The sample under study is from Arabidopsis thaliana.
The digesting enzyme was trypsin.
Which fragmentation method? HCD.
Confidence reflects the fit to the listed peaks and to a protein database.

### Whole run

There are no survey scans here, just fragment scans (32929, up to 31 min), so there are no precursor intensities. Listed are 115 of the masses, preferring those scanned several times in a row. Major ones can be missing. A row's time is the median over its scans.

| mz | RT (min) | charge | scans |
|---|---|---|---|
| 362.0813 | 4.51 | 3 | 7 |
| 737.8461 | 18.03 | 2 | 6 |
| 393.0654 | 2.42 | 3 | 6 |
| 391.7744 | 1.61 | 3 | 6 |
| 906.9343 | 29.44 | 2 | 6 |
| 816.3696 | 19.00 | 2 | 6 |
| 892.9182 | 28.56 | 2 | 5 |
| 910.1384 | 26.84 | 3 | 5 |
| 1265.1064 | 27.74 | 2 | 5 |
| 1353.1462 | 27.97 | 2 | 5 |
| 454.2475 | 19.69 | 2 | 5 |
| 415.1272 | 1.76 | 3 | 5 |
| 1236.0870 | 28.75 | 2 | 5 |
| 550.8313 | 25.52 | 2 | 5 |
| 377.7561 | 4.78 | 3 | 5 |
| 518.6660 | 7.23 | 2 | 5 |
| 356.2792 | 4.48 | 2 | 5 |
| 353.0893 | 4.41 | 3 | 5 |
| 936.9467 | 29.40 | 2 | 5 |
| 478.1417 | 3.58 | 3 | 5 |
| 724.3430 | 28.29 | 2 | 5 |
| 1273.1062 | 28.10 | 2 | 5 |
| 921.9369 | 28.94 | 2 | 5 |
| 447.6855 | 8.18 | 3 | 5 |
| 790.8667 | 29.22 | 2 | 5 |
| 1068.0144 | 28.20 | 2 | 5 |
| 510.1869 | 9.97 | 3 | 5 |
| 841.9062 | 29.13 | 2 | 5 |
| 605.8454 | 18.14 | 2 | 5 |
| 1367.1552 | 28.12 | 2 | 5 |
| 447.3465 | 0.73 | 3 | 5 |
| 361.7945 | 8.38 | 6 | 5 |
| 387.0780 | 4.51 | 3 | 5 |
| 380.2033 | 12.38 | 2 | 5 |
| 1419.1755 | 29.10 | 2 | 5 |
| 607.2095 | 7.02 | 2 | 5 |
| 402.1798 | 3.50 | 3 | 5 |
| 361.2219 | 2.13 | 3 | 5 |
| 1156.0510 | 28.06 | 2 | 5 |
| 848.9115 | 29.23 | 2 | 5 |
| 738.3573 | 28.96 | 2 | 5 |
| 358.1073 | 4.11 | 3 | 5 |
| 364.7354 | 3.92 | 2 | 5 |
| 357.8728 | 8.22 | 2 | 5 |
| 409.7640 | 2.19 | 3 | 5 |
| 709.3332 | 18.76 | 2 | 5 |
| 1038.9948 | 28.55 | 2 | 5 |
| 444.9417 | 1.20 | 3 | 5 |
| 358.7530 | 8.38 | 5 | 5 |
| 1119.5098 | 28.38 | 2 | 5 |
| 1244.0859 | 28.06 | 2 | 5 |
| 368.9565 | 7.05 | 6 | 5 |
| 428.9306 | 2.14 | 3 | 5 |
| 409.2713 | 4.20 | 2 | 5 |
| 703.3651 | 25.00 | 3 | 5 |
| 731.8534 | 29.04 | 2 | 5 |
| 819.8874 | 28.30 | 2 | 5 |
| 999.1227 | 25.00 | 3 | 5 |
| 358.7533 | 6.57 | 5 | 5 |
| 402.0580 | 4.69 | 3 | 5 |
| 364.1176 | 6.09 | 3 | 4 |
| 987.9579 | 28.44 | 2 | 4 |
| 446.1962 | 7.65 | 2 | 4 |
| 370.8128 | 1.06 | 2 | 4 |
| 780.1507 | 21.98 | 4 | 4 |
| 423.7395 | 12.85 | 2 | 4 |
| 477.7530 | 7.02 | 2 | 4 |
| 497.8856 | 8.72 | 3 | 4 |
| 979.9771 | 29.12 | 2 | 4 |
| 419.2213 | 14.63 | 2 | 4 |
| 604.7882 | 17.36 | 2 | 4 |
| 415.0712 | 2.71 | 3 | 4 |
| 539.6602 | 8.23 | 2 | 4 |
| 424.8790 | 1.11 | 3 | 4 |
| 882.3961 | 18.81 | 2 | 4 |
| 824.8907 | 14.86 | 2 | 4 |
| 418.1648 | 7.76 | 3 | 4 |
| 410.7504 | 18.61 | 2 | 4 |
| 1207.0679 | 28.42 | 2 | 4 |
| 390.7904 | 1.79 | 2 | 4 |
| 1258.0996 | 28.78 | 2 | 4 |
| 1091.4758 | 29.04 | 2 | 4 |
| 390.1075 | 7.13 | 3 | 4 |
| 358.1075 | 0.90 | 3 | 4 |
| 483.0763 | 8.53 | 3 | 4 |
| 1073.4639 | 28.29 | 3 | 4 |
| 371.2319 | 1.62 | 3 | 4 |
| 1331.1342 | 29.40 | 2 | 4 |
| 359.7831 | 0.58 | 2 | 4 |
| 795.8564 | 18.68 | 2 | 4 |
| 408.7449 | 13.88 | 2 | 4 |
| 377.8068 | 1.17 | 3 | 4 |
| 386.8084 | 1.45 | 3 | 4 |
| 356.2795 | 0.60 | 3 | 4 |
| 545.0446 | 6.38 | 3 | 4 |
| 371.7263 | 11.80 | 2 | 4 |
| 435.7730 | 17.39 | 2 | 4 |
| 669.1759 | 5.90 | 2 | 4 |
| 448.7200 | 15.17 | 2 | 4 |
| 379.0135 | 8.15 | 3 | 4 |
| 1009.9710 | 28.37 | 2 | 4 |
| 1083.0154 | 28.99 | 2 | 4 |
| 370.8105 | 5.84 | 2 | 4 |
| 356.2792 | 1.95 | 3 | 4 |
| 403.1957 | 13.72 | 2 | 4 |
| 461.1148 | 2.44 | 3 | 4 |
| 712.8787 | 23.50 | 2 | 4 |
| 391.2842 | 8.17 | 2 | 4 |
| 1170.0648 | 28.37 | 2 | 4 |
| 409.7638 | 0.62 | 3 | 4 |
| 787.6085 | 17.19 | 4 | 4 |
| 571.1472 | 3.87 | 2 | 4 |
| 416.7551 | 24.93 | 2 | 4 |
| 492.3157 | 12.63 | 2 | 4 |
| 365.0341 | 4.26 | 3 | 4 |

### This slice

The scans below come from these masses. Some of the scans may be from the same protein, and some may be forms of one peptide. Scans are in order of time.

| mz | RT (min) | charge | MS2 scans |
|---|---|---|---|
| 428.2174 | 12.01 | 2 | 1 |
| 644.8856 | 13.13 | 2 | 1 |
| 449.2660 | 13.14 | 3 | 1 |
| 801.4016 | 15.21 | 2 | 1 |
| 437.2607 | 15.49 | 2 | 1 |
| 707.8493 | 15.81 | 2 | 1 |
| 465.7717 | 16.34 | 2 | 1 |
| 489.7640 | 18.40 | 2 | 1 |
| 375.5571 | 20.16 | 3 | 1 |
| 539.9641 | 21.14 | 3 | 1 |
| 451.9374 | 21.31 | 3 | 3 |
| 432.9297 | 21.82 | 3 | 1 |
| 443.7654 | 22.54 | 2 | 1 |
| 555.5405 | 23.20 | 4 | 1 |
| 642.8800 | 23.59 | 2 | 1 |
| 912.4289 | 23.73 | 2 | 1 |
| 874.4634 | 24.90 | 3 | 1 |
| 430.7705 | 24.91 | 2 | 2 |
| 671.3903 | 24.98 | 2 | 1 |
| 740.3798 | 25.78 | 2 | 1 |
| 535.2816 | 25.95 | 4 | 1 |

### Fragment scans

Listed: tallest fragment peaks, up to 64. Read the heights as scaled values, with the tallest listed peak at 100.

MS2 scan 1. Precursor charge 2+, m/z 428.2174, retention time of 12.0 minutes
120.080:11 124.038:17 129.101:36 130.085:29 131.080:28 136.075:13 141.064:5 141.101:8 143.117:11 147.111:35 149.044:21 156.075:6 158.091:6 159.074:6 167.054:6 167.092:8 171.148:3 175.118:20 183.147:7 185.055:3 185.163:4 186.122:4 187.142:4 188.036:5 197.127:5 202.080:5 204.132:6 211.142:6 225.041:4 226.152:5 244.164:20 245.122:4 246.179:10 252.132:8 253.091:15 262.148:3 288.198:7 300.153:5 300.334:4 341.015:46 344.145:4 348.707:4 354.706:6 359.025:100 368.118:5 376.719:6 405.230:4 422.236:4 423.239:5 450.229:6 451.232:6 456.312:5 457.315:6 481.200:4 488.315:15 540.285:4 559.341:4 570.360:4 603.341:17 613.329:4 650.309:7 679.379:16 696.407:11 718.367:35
Marked peaks: {"175.12": "y1+ +R", "262.15": "y2+ +S", "488.32": "y4+ +LL", "603.34": "y5+ +D", "718.37": "y6+ +D", "253.09": "b2+ +HD", "368.12": "b3+ +D", "481.20": "b4+ +L", "158.09": "y1-NH3+", "245.12": "y2-NH3+"}
Match: HDDLLSR
Match confidence: 99%
Source protein: Cytochrome P450 86A2 (CYP86A2, O23066) (or a close relative)

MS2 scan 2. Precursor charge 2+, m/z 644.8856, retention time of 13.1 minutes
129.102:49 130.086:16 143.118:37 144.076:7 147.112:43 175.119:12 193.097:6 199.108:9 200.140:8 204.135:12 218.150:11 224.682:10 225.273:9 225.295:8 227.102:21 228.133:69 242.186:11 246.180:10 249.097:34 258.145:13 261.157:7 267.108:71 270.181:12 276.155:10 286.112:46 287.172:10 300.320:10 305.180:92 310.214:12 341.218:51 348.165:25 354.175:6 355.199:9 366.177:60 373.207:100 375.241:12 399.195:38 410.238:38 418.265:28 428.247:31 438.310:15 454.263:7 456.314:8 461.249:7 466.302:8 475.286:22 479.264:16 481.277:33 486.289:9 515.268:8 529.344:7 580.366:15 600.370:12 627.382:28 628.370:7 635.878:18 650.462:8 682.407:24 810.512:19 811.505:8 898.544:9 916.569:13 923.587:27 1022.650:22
Marked peaks: {"147.11": "y1+ +K", "276.16": "y2+ +E", "373.21": "y3+ +P", "486.29": "y4+ +I", "682.41": "y6+ +PV", "810.51": "y7+ +K", "923.59": "y8+ +I", "1022.65": "y9+ +V", "580.37": "y10++ +H", "267.11": "b2+ +EH", "366.18": "b3+ +V", "479.26": "b4+ +I", "916.57": "b8+", "129.10": "y1-H2O+", "130.09": "y1-NH3+", "258.15": "y2-H2O+", "355.20": "y3-H2O+", "249.10": "b2-H2O+", "348.17": "b3-H2O+", "461.25": "b4-H2O+", "898.54": "b8-H2O+", "635.88": "p-H2O++", "310.21": "internal-PVI", "438.31": "internal-VIKP"}
Match: EHVIKPVIPEK
Match confidence: 99%
Source protein: S-adenosylmethionine synthase 4 (METK4, Q9LUT2) (or a close relative)

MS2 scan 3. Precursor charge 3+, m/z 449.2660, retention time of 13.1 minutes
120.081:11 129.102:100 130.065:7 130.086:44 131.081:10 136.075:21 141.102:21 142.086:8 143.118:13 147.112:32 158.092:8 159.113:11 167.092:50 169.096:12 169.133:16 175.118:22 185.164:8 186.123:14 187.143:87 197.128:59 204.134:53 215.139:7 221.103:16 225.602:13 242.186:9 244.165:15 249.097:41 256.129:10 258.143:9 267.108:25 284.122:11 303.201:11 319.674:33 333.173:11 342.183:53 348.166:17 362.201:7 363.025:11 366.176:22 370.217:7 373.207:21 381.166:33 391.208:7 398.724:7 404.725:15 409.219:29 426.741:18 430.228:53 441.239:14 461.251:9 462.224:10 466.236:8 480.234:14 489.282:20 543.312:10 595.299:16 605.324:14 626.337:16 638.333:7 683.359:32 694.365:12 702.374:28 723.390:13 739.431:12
Against scan 2, this peptide measures about 57.02 Da heavier. Recurring here: scan 2's b2+, b3+ and y1+. Moved by the same mass: that scan's y2+ to 333.17, y3+ to 430.23, y4+ to 543.31, y6+ to 739.43.
Marked peaks: {"147.11": "y1+ +K", "333.17": "y2+ +E(cam)", "167.09": "y2++", "430.23": "y3+ +P", "543.31": "y4+ +I", "739.43": "y6+ +PV", "370.22": "y6++", "267.11": "b2+ +EH", "366.18": "b3+ +V", "129.10": "y1-H2O+", "130.09": "y1-NH3+", "249.10": "b2-H2O+", "348.17": "b3-H2O+", "461.25": "b4-H2O+"}
Match: EHVIKPVIPE(cam)K
Match confidence: 70%
Runners-up: none of these, probability 30%
Source protein: S-adenosylmethionine synthase 4 (METK4, Q9LUT2) (or a close relative), if the peptide is right

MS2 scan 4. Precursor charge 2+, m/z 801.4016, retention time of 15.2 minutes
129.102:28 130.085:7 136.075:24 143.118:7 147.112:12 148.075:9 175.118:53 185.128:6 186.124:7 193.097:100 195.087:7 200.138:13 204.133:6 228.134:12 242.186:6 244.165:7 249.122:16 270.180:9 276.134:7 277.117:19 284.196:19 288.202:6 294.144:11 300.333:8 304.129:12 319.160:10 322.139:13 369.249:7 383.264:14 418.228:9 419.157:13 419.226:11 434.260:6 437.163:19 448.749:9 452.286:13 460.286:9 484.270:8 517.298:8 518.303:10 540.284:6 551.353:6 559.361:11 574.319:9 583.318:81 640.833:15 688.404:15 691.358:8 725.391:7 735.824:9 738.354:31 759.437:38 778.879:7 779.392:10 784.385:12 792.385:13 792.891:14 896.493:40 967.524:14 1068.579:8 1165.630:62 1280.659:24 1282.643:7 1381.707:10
Marked peaks: {"175.12": "y1+ +R", "288.20": "y2+ +I", "460.29": "y4+ +TA", "559.36": "y5+ +V", "688.40": "y6+ +E", "759.44": "y7+ +A", "896.49": "y8+ +H", "448.75": "y8++", "967.52": "y9+ +A", "484.27": "y9++", "1068.58": "y10+ +T", "1165.63": "y11+ +P", "583.32": "y11++", "1280.66": "y12+ +D", "640.83": "y12++", "1381.71": "y13+ +T", "691.36": "y13++", "322.14": "b2+ +(cam)-YT", "437.16": "b3+ +D", "574.32": "y11-H2O++", "304.13": "b2-H2O+", "419.16": "b3-H2O+", "193.10": "a1+", "294.14": "a2+", "792.39": "p-H2O++", "792.89": "p-NH3++", "185.13": "internal-AI", "136.08": "Imm-Y"}
Match: (cam)-YTDPTAHAEVTAIR
Match confidence: 85%
Runners-up: none of these, probability 15%
Source protein: Guanosine deaminase (GSDA, Q94BU8)

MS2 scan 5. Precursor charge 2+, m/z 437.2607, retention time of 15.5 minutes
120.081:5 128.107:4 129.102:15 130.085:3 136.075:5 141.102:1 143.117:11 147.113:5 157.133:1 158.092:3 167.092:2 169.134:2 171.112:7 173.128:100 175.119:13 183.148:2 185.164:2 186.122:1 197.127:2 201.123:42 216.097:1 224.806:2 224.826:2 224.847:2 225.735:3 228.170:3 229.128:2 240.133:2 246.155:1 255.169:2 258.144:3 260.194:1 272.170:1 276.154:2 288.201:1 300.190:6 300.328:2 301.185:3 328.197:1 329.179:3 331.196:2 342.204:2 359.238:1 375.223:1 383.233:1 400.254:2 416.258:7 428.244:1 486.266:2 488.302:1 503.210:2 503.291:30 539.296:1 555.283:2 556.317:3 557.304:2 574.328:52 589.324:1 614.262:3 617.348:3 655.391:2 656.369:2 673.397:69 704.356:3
Marked peaks: {"175.12": "y1+ +R", "246.16": "y2+ +A", "359.24": "y3+ +L", "416.26": "y4+ +G", "503.29": "y5+ +S", "574.33": "y6+ +A", "673.40": "y7+ +V", "201.12": "b2+ +SI", "300.19": "b3+ +V", "158.09": "y1-NH3+", "229.13": "y2-NH3+", "486.27": "y5-NH3+", "556.32": "y6-H2O+", "557.30": "y6-NH3+", "655.39": "y7-H2O+", "656.37": "y7-NH3+", "328.20": "y7-H2O++", "173.13": "a2+", "143.12": "internal-VA-CO", "171.11": "internal-VA", "216.10": "internal-ASG", "240.13": "internal-VAS-H2O", "258.14": "internal-VAS", "329.18": "internal-ASGL"}
Match: SIVASGLAR
Match confidence: 99%
Source protein: S-adenosylmethionine synthase 4 (METK4, Q9LUT2)

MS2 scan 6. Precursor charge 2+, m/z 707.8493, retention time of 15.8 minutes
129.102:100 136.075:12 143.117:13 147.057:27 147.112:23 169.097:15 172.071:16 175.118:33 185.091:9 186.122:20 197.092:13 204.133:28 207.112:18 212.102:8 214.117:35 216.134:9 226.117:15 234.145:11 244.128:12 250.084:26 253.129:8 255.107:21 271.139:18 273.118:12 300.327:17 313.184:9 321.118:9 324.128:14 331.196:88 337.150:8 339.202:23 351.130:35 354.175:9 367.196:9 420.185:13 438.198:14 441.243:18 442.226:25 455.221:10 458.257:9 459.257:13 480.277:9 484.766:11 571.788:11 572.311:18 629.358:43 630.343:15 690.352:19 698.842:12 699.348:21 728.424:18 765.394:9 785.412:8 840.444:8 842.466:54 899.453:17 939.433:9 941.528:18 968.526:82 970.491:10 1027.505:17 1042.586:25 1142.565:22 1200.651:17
Marked peaks: {"147.11": "y1+ +K", "204.13": "y2+ +G", "572.31": "y5+ +RPD", "968.53": "y8+ +PWL", "484.77": "y8++", "1142.57": "y9+ +C(pam)", "571.79": "y9++", "172.07": "b2+ +NG", "273.12": "b3+ +T", "129.10": "y1-H2O+", "186.12": "y2-H2O+", "255.11": "b3-H2O+", "698.84": "p-H2O++", "765.39": "internal-PWLRPD"}
Match: NGTC(pam)PWLRPDGK
Match confidence: 90%
Source protein: S-adenosylmethionine synthase 4 (METK4, Q9LUT2)

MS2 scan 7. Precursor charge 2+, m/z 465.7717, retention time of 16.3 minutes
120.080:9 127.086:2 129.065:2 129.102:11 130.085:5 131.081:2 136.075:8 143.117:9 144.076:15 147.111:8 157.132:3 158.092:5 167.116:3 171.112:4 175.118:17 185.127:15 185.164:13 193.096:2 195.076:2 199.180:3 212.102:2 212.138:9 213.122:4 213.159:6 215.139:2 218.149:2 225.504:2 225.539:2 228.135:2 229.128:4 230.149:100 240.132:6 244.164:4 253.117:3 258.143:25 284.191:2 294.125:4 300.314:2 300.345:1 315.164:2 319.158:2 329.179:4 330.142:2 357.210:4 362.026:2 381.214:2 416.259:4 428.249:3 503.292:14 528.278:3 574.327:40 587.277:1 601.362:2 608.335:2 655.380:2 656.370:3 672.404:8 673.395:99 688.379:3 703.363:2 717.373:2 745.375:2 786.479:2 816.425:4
Relative to scan 5, the neutral mass is about 57.02 Da heavier. Recurring here: that scan's y1+, y4+, y5+, y6+ and y7+. Shifted by that mass: scan 5's b2+ to 258.14, b3+ to 357.21.
Marked peaks: {"175.12": "y1+ +R", "416.26": "y4+ +GLA", "503.29": "y5+ +S", "574.33": "y6+ +A", "673.40": "y7+ +V", "786.48": "y8+ +I", "258.14": "b2+ +(cam)-SI", "357.21": "b3+ +V", "428.25": "b4+ +A", "158.09": "y1-NH3+", "229.13": "y2-NH3+", "655.38": "y7-H2O+", "656.37": "y7-NH3+", "240.13": "b2-H2O+", "230.15": "a2+", "143.12": "internal-VA-CO", "157.13": "internal-LA-CO", "171.11": "internal-VA", "185.13": "internal-LA", "185.16": "internal-IV-CO", "213.16": "internal-IV", "315.16": "internal-VASG", "329.18": "internal-ASGL"}
Match: (cam)-SIVASGLAR
Match confidence: 80%
Runners-up: none of these, probability 20%
Source protein: S-adenosylmethionine synthase 4 (METK4, Q9LUT2), if the peptide is right

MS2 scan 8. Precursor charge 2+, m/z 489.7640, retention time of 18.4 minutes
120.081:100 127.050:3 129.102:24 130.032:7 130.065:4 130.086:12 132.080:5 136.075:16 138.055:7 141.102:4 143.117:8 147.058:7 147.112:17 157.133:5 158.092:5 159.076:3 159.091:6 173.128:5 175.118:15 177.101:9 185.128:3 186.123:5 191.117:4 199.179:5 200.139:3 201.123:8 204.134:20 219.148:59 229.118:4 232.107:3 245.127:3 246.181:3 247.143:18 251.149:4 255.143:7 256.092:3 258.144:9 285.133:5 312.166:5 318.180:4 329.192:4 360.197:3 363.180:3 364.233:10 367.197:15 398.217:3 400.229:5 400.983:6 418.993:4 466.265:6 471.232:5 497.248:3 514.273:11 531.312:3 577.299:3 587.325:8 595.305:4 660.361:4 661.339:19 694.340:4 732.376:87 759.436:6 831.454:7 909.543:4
Marked peaks: {"175.12": "y1+ +R", "329.19": "y3+ +GP", "400.23": "y4+ +A", "514.27": "y5+ +N", "661.34": "y6+ +F", "732.38": "y7+ +A", "247.14": "b2+ +FV", "318.18": "b3+ +A", "158.09": "y1-NH3+", "255.14": "y2-NH3+", "312.17": "y3-NH3+", "497.25": "y5-NH3+", "219.15": "a2+", "120.08": "Imm-F"}
Match: FVAFNAGPR
Match confidence: 90%
Source protein: Cytochrome P450 86A2 (CYP86A2, O23066) (or a close relative)

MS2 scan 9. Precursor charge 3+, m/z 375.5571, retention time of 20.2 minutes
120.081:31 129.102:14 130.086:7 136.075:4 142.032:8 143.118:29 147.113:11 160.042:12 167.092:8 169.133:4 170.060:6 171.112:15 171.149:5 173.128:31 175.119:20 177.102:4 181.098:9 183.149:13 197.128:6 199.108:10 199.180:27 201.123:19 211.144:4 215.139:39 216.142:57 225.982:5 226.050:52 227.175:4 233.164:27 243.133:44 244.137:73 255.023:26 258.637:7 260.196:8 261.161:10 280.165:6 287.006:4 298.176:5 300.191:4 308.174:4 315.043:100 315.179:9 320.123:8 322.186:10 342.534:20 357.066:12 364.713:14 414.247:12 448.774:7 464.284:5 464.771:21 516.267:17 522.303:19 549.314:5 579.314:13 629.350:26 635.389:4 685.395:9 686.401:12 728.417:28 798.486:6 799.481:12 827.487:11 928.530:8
Marked peaks: {"175.12": "y1+ +R", "322.19": "y2+ +F", "516.27": "y3+ +H(cam)", "258.64": "y3++", "629.35": "y4+ +L", "315.18": "y4++", "728.42": "y5+ +V", "364.71": "y5++", "827.49": "y6+ +V", "414.25": "y6++", "928.53": "y7+ +T", "464.77": "y7++", "342.53": "y8+++ +P", "197.13": "b2+ +VP", "298.18": "b3+ +T", "280.17": "b3-H2O+", "169.13": "a2+", "300.19": "internal-TVV", "120.08": "Imm-F"}
Match: VPTVVLH(cam)FR
Match confidence: 90%
Source protein: Aspartyl protease family protein 2 (APF2, Q9LNJ3)

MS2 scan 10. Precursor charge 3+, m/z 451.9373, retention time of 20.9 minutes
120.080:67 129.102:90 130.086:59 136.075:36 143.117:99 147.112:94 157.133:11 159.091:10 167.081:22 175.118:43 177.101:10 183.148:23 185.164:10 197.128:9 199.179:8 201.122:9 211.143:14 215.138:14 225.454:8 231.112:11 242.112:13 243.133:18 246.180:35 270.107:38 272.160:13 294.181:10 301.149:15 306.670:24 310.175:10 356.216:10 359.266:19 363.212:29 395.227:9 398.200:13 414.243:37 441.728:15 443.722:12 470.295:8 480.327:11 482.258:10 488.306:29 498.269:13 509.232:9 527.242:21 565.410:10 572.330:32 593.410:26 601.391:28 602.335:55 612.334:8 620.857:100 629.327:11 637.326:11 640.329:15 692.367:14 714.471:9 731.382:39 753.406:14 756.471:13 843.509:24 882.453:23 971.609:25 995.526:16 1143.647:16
Marked peaks: {"147.11": "y1+ +K", "246.18": "y2+ +V", "359.27": "y3+ +I", "488.31": "y4+ +E", "601.39": "y5+ +L", "714.47": "y6+ +I", "843.51": "y7+ +E", "971.61": "y8+ +K", "1143.65": "y9+ +D(cam)", "572.33": "y9++", "620.86": "y10++ +P", "414.24": "y10+++", "211.14": "b2+ +IP", "640.33": "b5+ +D(cam)KE", "753.41": "b6+ +I", "995.53": "b8+ +LE", "498.27": "b8++", "129.10": "y1-H2O+", "130.09": "y1-NH3+", "470.30": "y4-H2O+", "612.33": "y10-NH3++", "183.15": "a2+", "356.22": "internal-EIL", "398.20": "internal-PD(cam)K", "527.24": "internal-PD(cam)KE"}
Match: IPD(cam)KEILEIVK
Match confidence: 70%
Runners-up: none of these, probability 30%
Source protein: S-adenosylmethionine synthase 4 (METK4, Q9LUT2), if the peptide is right

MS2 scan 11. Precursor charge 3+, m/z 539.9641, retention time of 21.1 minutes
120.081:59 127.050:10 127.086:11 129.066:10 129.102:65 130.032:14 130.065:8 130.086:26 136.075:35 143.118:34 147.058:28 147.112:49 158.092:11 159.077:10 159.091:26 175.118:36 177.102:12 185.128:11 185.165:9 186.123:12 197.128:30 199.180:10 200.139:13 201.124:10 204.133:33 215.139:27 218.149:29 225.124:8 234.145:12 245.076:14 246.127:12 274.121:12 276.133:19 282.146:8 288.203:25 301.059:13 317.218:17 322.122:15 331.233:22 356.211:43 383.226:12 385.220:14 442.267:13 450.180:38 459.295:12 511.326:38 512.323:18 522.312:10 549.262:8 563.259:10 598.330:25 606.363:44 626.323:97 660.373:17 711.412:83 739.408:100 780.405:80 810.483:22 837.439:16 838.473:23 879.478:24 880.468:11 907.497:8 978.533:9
Marked peaks: {"147.11": "y1+ +K", "218.15": "y2+ +A", "331.23": "y3+ +I", "459.30": "y4+ +Q", "606.36": "y5+ +F", "780.41": "y6+ +C(pam)", "879.48": "y7+ +V", "385.22": "b3+ +IDR", "626.32": "b6+ +PSG", "739.41": "b7+ +I", "838.47": "b8+ +V", "129.10": "y1-H2O+", "130.09": "y1-NH3+", "200.14": "y2-H2O+", "442.27": "y4-NH3+", "201.12": "a2+", "598.33": "a6+", "711.41": "a7+", "810.48": "a8+", "450.18": "internal-C(pam)FQ", "120.08": "Imm-F"}
Match: IDRPSGIVC(pam)FQIAK
Match confidence: 90%
Source protein: 26S proteasome non-ATPase regulatory subunit 12 homolog A (RPN5A, Q9FIB6)

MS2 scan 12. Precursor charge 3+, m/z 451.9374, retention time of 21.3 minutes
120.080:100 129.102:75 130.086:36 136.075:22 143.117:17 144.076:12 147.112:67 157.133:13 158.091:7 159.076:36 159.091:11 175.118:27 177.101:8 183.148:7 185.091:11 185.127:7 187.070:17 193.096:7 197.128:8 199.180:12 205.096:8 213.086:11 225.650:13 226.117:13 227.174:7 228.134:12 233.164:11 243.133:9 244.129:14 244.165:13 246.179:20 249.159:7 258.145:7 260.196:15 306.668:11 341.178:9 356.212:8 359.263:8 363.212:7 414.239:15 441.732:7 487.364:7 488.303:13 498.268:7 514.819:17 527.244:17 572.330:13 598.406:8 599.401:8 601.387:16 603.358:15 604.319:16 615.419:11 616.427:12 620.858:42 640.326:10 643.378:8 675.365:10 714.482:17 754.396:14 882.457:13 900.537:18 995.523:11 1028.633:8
Marked peaks: {"147.11": "y1+ +K", "246.18": "y2+ +V", "359.26": "y3+ +I", "488.30": "y4+ +E", "601.39": "y5+ +L", "714.48": "y6+ +I", "900.54": "y7+ +E(cam)", "1028.63": "y8+ +K", "514.82": "y8++", "572.33": "y9++ +D", "620.86": "y10++ +P", "414.24": "y10+++", "640.33": "b5+", "995.52": "b8+ +ILE", "498.27": "b8++", "129.10": "y1-H2O+", "130.09": "y1-NH3+", "183.15": "a2+", "341.18": "internal-PDK", "527.24": "internal-PDKE(cam)"}
Match: IPDKE(cam)ILEIVK
Match confidence: 75%
Runners-up: none of these, probability 25%
Source protein: S-adenosylmethionine synthase 4 (METK4, Q9LUT2), if the peptide is right

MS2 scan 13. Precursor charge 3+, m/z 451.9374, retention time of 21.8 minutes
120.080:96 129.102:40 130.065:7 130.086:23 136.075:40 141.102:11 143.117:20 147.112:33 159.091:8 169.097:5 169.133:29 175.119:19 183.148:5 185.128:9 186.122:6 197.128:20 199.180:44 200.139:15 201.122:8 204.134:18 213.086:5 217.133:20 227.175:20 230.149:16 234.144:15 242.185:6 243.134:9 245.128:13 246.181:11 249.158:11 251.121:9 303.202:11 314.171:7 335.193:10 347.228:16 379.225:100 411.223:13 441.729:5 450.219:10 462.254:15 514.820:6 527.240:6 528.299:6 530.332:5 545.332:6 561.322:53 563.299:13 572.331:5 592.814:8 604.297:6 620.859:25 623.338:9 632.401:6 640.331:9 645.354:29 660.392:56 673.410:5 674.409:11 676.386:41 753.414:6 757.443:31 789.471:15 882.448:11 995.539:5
Marked peaks: {"147.11": "y1+ +K", "246.18": "y2+ +V", "514.82": "y8++", "572.33": "y9++ +D", "620.86": "y10++ +P", "640.33": "b5+", "753.41": "b6+ +I", "995.54": "b8+ +LE", "129.10": "y1-H2O+", "130.09": "y1-NH3+", "183.15": "a2+"}
Match: IPDKE(cam)ILEIVK
Match confidence: 25%
Runners-up: IPDKEILE(cam)IVK, probability 5%; none of these, probability 70%
Source protein: S-adenosylmethionine synthase 4 (METK4, Q9LUT2), if the peptide is right

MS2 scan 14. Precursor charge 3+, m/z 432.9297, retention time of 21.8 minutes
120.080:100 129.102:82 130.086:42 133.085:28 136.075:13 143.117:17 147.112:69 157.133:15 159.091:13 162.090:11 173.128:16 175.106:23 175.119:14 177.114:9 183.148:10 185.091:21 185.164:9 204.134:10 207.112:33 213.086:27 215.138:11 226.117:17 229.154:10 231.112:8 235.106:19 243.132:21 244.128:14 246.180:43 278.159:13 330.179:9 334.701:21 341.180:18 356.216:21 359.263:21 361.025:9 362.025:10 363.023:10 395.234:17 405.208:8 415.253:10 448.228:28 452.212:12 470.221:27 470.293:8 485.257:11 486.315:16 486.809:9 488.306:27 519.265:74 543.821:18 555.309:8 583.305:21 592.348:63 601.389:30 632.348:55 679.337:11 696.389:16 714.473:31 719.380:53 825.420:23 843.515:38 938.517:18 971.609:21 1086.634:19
Marked peaks: {"147.11": "y1+ +K", "246.18": "y2+ +V", "359.26": "y3+ +I", "488.31": "y4+ +E", "601.39": "y5+ +L", "714.47": "y6+ +I", "843.52": "y7+ +E", "971.61": "y8+ +K", "1086.63": "y9+ +D", "543.82": "y9++", "592.35": "y10++ +P", "395.23": "y10+++", "583.31": "b5+", "696.39": "b6+ +I", "938.52": "b8+ +LE", "129.10": "y1-H2O+", "130.09": "y1-NH3+", "229.15": "y2-NH3+", "470.29": "y4-H2O+", "183.15": "a2+", "555.31": "a5+", "341.18": "internal-PDK", "356.22": "internal-EIL", "470.22": "internal-PDKE", "485.26": "internal-EILE"}
Match: IPDKEILEIVK
Match confidence: 99%
Source protein: S-adenosylmethionine synthase 4 (METK4, Q9LUT2)

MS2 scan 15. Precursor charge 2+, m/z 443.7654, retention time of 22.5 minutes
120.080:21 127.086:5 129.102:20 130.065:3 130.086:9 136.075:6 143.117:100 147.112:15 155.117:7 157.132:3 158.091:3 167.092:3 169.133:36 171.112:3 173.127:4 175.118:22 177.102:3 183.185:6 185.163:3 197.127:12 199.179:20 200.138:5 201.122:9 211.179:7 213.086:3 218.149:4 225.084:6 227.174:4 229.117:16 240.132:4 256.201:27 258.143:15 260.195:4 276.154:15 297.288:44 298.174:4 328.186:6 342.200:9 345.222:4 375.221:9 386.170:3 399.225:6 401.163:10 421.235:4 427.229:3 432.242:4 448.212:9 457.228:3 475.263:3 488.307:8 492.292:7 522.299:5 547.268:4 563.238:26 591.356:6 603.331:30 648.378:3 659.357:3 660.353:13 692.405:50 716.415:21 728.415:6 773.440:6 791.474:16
Marked peaks: {"147.11": "y1+ +K", "276.15": "y2+ +E", "375.22": "y3+ +V", "488.31": "y4+ +L", "603.33": "y5+ +D", "716.42": "y6+ +L", "171.11": "b1+ +(cam)-L", "399.23": "b3+ +LD", "129.10": "y1-H2O+", "130.09": "y1-NH3+", "258.14": "y2-H2O+", "143.12": "a1+", "256.20": "a2+", "328.19": "internal-DLV", "342.20": "internal-LDL", "457.23": "internal-DLVE"}
Match: (cam)-LLDLVEK
Match confidence: 65%
Runners-up: LLD(cam)LVEK, probability 10%; none of these, probability 25%
Source protein: 26S proteasome non-ATPase regulatory subunit 12 homolog A (RPN5A, Q9FIB6) (or a close relative), if the peptide is right

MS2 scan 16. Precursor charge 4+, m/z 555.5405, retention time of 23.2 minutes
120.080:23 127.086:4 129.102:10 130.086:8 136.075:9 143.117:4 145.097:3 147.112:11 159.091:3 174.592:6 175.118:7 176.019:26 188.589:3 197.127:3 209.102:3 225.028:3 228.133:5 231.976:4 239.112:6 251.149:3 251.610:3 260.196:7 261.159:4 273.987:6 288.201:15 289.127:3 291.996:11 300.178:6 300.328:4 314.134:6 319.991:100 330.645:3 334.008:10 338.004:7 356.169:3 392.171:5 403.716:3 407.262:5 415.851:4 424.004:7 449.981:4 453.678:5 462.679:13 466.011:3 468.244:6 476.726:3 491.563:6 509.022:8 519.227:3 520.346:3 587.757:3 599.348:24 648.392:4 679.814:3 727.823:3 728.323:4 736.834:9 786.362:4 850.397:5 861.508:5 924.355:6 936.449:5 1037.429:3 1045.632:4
Marked peaks: {"147.11": "y1+ +K", "260.20": "y2+ +I", "407.26": "y3+ +F", "520.35": "y4+ +I", "861.51": "y7+ +NVQ", "1045.63": "y9+ +AL", "648.39": "y11++ +LH", "239.11": "b2+ +HT", "188.59": "b3++ +H", "289.13": "b6++ +SGG", "924.36": "b9+ +TMD", "462.68": "b9++", "1037.43": "b10+ +L", "519.23": "b10++", "587.76": "b11++ +H", "392.17": "b11+++", "415.85": "b12+++ +A", "679.81": "b13++ +L", "736.83": "b14++ +N", "491.56": "b14+++", "786.36": "b15++ +V", "850.40": "b16++ +Q", "129.10": "y1-H2O+", "130.09": "y1-NH3+", "251.61": "b5-H2O++", "330.65": "b7-H2O++", "453.68": "b9-H2O++", "727.82": "b14-H2O++", "728.32": "b14-NH3++", "120.08": "Imm-F"}
Match: HTHSGGTMDLHALNVQIFIK
Match confidence: 99%
Source protein: Coatomer subunit epsilon-1 (At1g30630, Q9SA78)

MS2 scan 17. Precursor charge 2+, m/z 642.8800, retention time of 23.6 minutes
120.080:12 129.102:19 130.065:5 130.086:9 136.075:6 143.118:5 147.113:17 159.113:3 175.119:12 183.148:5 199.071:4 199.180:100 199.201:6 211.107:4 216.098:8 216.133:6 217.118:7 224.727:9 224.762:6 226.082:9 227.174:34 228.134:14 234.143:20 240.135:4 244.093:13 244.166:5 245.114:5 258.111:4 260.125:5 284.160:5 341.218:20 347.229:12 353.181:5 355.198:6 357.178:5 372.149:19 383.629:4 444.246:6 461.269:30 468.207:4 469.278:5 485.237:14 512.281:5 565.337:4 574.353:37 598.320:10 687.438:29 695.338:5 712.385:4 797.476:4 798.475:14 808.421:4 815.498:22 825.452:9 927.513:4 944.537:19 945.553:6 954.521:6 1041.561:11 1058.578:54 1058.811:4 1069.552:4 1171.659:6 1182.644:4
Marked peaks: {"147.11": "y1+ +K", "234.14": "y2+ +S", "347.23": "y3+ +L", "461.27": "y4+ +N", "574.35": "y5+ +L", "687.44": "y6+ +I", "815.50": "y7+ +Q", "944.54": "y8+ +E", "1058.58": "y9+ +N", "1171.66": "y10+ +L", "227.17": "b2+ +LL", "341.22": "b3+ +N", "598.32": "b5+ +EQ", "129.10": "y1-H2O+", "130.09": "y1-NH3+", "216.13": "y2-H2O+", "217.12": "y2-NH3+", "444.25": "y4-NH3+", "797.48": "y7-H2O+", "798.48": "y7-NH3+", "927.51": "y8-NH3+", "1041.56": "y9-NH3+", "199.18": "a2+", "216.10": "internal-NE-CO", "226.08": "internal-NE-H2O", "228.13": "internal-LN", "244.09": "internal-NE", "357.18": "internal-LNE", "372.15": "internal-NEQ", "469.28": "internal-QILN", "485.24": "internal-LNEQ"}
Match: LLNEQILNLSK
Match confidence: 99%
Source protein: 26S proteasome non-ATPase regulatory subunit 12 homolog A (RPN5A, Q9FIB6) (or a close relative)

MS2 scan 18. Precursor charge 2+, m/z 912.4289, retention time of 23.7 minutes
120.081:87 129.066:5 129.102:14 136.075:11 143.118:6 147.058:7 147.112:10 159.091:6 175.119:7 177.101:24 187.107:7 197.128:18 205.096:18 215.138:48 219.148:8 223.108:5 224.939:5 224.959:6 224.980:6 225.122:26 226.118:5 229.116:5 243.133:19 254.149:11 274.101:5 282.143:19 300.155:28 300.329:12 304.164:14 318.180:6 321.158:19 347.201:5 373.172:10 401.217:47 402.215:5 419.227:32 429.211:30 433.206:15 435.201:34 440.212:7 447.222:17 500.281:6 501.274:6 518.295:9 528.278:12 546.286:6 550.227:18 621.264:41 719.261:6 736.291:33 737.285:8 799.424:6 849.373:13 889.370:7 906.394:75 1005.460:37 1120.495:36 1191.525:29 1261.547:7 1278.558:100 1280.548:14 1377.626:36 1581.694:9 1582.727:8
Marked peaks: {"147.11": "y1+ +K", "321.16": "y2+ +C(pam)", "435.20": "y3+ +N", "550.23": "y4+ +D", "621.26": "y5+ +A", "736.29": "y6+ +D", "849.37": "y7+ +L", "906.39": "y8+ +G", "1005.46": "y9+ +V", "1120.50": "y10+ +D", "1191.53": "y11+ +A", "1278.56": "y12+ +S", "1377.63": "y13+ +V", "243.13": "b2+ +EI", "300.16": "b3+ +G", "447.22": "b4+ +F", "546.29": "b5+ +V", "129.10": "y1-H2O+", "719.26": "y6-NH3+", "889.37": "y8-NH3+", "225.12": "b2-H2O+", "282.14": "b3-H2O+", "429.21": "b4-H2O+", "528.28": "b5-H2O+", "215.14": "a2+", "419.23": "a4+", "518.30": "a5+", "177.10": "internal-GF-CO", "187.11": "internal-VS", "205.10": "internal-GF", "229.12": "internal-LD", "274.10": "internal-SAD", "304.16": "internal-GFV", "318.18": "internal-IGF", "373.17": "internal-VSAD", "120.08": "Imm-F"}
Match: EIGFVSADVGLDADNC(pam)K
Match confidence: 90%
Source protein: S-adenosylmethionine synthase 4 (METK4, Q9LUT2)

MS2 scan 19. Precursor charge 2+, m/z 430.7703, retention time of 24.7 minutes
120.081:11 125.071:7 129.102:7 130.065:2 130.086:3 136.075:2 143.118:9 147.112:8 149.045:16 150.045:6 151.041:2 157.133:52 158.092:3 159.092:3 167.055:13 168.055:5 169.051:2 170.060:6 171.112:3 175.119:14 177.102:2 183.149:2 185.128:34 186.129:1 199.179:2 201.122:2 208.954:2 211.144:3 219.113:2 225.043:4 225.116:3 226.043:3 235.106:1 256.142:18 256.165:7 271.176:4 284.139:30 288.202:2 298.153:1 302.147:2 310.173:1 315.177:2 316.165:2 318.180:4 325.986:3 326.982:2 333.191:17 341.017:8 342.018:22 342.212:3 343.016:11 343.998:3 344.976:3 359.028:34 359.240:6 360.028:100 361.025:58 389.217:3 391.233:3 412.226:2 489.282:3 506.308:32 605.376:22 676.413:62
Marked peaks: {"175.12": "y1+ +R", "288.20": "y2+ +L", "359.24": "y3+ +A", "506.31": "y4+ +F", "605.38": "y5+ +V", "676.41": "y6+ +A", "185.13": "b2+ +AL", "256.17": "b3+ +A", "158.09": "y1-NH3+", "271.18": "y2-NH3+", "342.21": "y3-NH3+", "489.28": "y4-NH3+", "157.13": "a2+", "318.18": "internal-AVF", "389.22": "internal-AVFA", "120.08": "Imm-F"}
Match: ALAVFALR
Match confidence: 99%
Source protein: Arogenate dehydratase/prephenate dehydratase 2, chloroplastic (ADT2, Q9SSE7) (or a close relative)

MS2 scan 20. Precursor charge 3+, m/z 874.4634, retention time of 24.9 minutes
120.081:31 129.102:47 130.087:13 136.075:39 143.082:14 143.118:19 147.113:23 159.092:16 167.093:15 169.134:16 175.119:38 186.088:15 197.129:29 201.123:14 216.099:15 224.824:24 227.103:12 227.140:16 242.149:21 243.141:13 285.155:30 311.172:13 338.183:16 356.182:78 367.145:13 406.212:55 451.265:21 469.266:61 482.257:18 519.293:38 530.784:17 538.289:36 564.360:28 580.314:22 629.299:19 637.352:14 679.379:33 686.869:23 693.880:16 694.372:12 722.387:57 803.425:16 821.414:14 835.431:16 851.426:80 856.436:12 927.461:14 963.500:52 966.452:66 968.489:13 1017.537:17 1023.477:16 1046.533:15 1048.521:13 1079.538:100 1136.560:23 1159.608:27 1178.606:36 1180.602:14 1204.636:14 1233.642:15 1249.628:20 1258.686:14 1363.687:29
Marked peaks: {"175.12": "y1+ +R", "338.18": "y2+ +Y", "451.27": "y3+ +I", "564.36": "y4+ +I", "679.38": "y5+ +D", "851.43": "y7+ +GD", "966.45": "y8+ +D", "1079.54": "y9+ +I", "1178.61": "y10+ +V", "1249.63": "y11+ +A", "1363.69": "y12+ +N", "143.08": "b2+ +AA", "242.15": "b3+ +V", "835.43": "b8+", "963.50": "b9+ +Q", "482.26": "b9++", "530.78": "b10++ +P", "1159.61": "b11+ +V", "580.31": "b11++", "1258.69": "b12+ +V", "686.87": "b13++ +N", "722.39": "b14++ +A", "821.41": "y15-NH3++", "1046.53": "y18-NH3++", "311.17": "b4-H2O+", "169.13": "internal-PV-CO", "186.09": "internal-NA", "197.13": "internal-PV", "285.16": "internal-VNA", "136.08": "Imm-Y"}
Match: AAVSALQH(cam)QPVVNAVIDGDDIIYR
Match confidence: 70%
Runners-up: none of these, probability 30%
Source protein: Dihydrolipoyllysine-residue succinyltransferase component of 2-oxoglutarate dehydrogenase complex 1, mitochondrial (At5g55070, Q9FLQ4) (or a close relative), if the peptide is right

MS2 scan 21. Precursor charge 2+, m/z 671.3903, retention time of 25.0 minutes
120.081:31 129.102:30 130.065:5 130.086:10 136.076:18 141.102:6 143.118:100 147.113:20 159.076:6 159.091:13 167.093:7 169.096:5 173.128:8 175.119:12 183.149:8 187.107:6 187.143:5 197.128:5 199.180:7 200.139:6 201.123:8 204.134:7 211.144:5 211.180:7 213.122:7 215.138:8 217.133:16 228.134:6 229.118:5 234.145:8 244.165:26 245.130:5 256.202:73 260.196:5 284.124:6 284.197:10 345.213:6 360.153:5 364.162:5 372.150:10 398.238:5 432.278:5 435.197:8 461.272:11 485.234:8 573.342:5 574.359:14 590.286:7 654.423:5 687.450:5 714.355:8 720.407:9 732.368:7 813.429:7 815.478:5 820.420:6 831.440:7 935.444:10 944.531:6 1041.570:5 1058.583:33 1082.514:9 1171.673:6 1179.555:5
Against scan 17, this peptide measures about 57.02 Da heavier. Shared peaks include that scan's y1+, y2+, y4+, y5+, y6+, y8+, y9+ and y10+. Moved by the same mass: that scan's b2+ to 284.20, b3+ to 398.24.
Marked peaks: {"147.11": "y1+ +K", "234.15": "y2+ +S", "461.27": "y4+ +NL", "574.36": "y5+ +L", "687.45": "y6+ +I", "944.53": "y8+ +EQ", "1058.58": "y9+ +N", "1171.67": "y10+ +L", "284.20": "b2+ +(cam)-LL", "398.24": "b3+ +N", "129.10": "y1-H2O+", "130.09": "y1-NH3+", "1041.57": "y9-NH3+", "143.12": "a1+", "256.20": "a2+", "173.13": "internal-LS-CO", "200.14": "internal-LN-CO", "201.12": "internal-LS", "228.13": "internal-LN", "372.15": "internal-NEQ", "485.23": "internal-LNEQ"}
Match: (cam)-LLNEQILNLSK
Match confidence: 85%
Runners-up: none of these, probability 15%
Source protein: 26S proteasome non-ATPase regulatory subunit 12 homolog A (RPN5A, Q9FIB6) (or a close relative)

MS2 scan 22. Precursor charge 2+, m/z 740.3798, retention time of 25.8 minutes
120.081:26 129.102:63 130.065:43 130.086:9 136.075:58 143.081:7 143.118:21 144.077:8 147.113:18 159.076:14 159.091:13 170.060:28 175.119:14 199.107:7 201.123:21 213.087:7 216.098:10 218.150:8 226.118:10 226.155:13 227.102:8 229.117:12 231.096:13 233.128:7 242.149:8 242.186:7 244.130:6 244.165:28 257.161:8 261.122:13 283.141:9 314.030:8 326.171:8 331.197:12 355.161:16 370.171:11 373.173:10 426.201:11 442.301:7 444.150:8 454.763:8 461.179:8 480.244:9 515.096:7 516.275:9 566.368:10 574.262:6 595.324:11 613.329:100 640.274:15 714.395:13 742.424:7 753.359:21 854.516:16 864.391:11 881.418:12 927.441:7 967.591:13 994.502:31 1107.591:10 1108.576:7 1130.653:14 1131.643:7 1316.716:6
Marked peaks: {"147.11": "y1+ +K", "218.15": "y2+ +A", "480.24": "y4+ +FD", "640.27": "y5+ +C(cam)", "753.36": "y6+ +L", "881.42": "y7+ +Q", "994.50": "y8+ +L", "1107.59": "y9+ +I", "143.08": "b2+ +AA", "244.13": "b3+ +T", "373.17": "b4+ +E", "129.10": "y1-H2O+", "130.09": "y1-NH3+", "201.12": "y2-NH3+", "864.39": "y7-NH3+", "226.12": "b3-H2O+", "355.16": "b4-H2O+", "120.08": "Imm-F"}
Match: AATEILQLC(cam)FDAK
Match confidence: 99%
Source protein: 26S proteasome non-ATPase regulatory subunit 12 homolog A (RPN5A, Q9FIB6)

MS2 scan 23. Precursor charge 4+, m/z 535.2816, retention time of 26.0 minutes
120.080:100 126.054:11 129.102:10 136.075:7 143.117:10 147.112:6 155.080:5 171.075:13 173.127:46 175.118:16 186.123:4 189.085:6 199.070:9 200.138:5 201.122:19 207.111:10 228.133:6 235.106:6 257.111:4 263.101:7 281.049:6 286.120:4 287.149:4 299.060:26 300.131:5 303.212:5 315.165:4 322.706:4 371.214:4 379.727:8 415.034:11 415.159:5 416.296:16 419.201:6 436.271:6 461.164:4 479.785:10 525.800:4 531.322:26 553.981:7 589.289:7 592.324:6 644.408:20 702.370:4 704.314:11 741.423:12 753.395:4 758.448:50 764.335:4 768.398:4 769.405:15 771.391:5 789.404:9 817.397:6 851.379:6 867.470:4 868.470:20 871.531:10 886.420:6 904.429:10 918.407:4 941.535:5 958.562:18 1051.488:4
Marked peaks: {"175.12": "y1+ +R", "303.21": "y2+ +K", "416.30": "y3+ +L", "531.32": "y4+ +D", "644.41": "y5+ +L", "322.71": "y5++", "758.45": "y6+ +N", "379.73": "y6++", "871.53": "y7+ +I", "436.27": "y7++", "958.56": "y8+ +S", "479.79": "y8++", "553.98": "y14+++", "592.32": "y15+++ +D", "200.14": "y3-NH3++", "741.42": "y6-NH3+", "371.21": "y6-NH3++", "941.54": "y8-NH3+", "199.07": "b2-H2O+", "461.16": "b4-H2O+", "764.34": "b6-H2O+", "918.41": "b8-H2O+", "189.09": "a2+", "155.08": "internal-PG", "173.13": "internal-IS-CO", "201.12": "internal-IS", "207.11": "internal-SF-CO", "228.13": "internal-IN", "235.11": "internal-SF", "263.10": "internal-FD", "286.12": "internal-PGM", "315.17": "internal-SIN", "419.20": "internal-DFR", "120.08": "Imm-F"}
Match: ESFDFRPGMISINLDLKR
Match confidence: 99%
Source protein: S-adenosylmethionine synthase 4 (METK4, Q9LUT2)

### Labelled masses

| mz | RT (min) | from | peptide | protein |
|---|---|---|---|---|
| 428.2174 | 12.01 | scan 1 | HDDLLSR | CYP86A2 (or a close relative) |
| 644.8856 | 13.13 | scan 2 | EHVIKPVIPEK | METK4 (or a close relative) |
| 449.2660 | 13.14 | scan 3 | EHVIKPVIPE(cam)K (uncertain) | METK4 (or a close relative), if the peptide is right |
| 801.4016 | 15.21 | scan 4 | (cam)-YTDPTAHAEVTAIR | GSDA |
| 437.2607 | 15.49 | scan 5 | SIVASGLAR | METK4 |
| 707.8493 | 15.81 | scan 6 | NGTC(pam)PWLRPDGK | METK4 |
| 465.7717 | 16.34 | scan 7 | (cam)-SIVASGLAR (uncertain) | METK4, if the peptide is right |
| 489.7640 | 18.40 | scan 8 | FVAFNAGPR | CYP86A2 (or a close relative) |
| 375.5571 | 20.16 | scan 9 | VPTVVLH(cam)FR | APF2 |
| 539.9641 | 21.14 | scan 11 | IDRPSGIVC(pam)FQIAK | RPN5A |
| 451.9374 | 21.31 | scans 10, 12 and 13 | IPDKE(cam)ILEIVK (uncertain) | METK4, if the peptide is right |
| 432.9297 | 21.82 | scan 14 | IPDKEILEIVK | METK4 |
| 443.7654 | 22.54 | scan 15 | (cam)-LLDLVEK (uncertain) | RPN5A (or a close relative), if the peptide is right |
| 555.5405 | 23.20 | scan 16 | HTHSGGTMDLHALNVQIFIK | At1g30630 |
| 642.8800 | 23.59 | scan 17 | LLNEQILNLSK | RPN5A (or a close relative) |
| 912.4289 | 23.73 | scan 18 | EIGFVSADVGLDADNC(pam)K | METK4 |
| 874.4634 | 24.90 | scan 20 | AAVSALQH(cam)QPVVNAVIDGDDIIYR (uncertain) | At5g55070 (or a close relative), if the peptide is right |
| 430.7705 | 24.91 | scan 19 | ALAVFALR | ADT2 (or a close relative) |
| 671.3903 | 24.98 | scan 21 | (cam)-LLNEQILNLSK | RPN5A (or a close relative) |
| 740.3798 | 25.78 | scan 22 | AATEILQLC(cam)FDAK | RPN5A |
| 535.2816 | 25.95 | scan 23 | ESFDFRPGMISINLDLKR | METK4 |

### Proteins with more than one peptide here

- Scans 1 and 8: 2 peptides of Cytochrome P450 86A2 (CYP86A2, O23066). These scans cover residues 277-283 and 449-457 of its 553 residues. Each could also come from a close relative.
- Scans 2, 5, 6, 14, 18 and 23: 6 peptides of S-adenosylmethionine synthase 4 (METK4, Q9LUT2). These scans cover residues 75-91, 158-169, 212-222, 292-300 and 328-356 of its 393 residues. 1 of the peptides could also come from a close relative. Scans 3, 7, 10, 12 and 13 may belong here too.
- Scans 11, 17, 21 and 22: 3 peptides of 26S proteasome non-ATPase regulatory subunit 12 homolog A (RPN5A, Q9FIB6). These scans cover residues 33-45, 49-59 and 389-402 of its 442 residues. 1 of the peptides could also come from a close relative. Scan 15 may belong here too.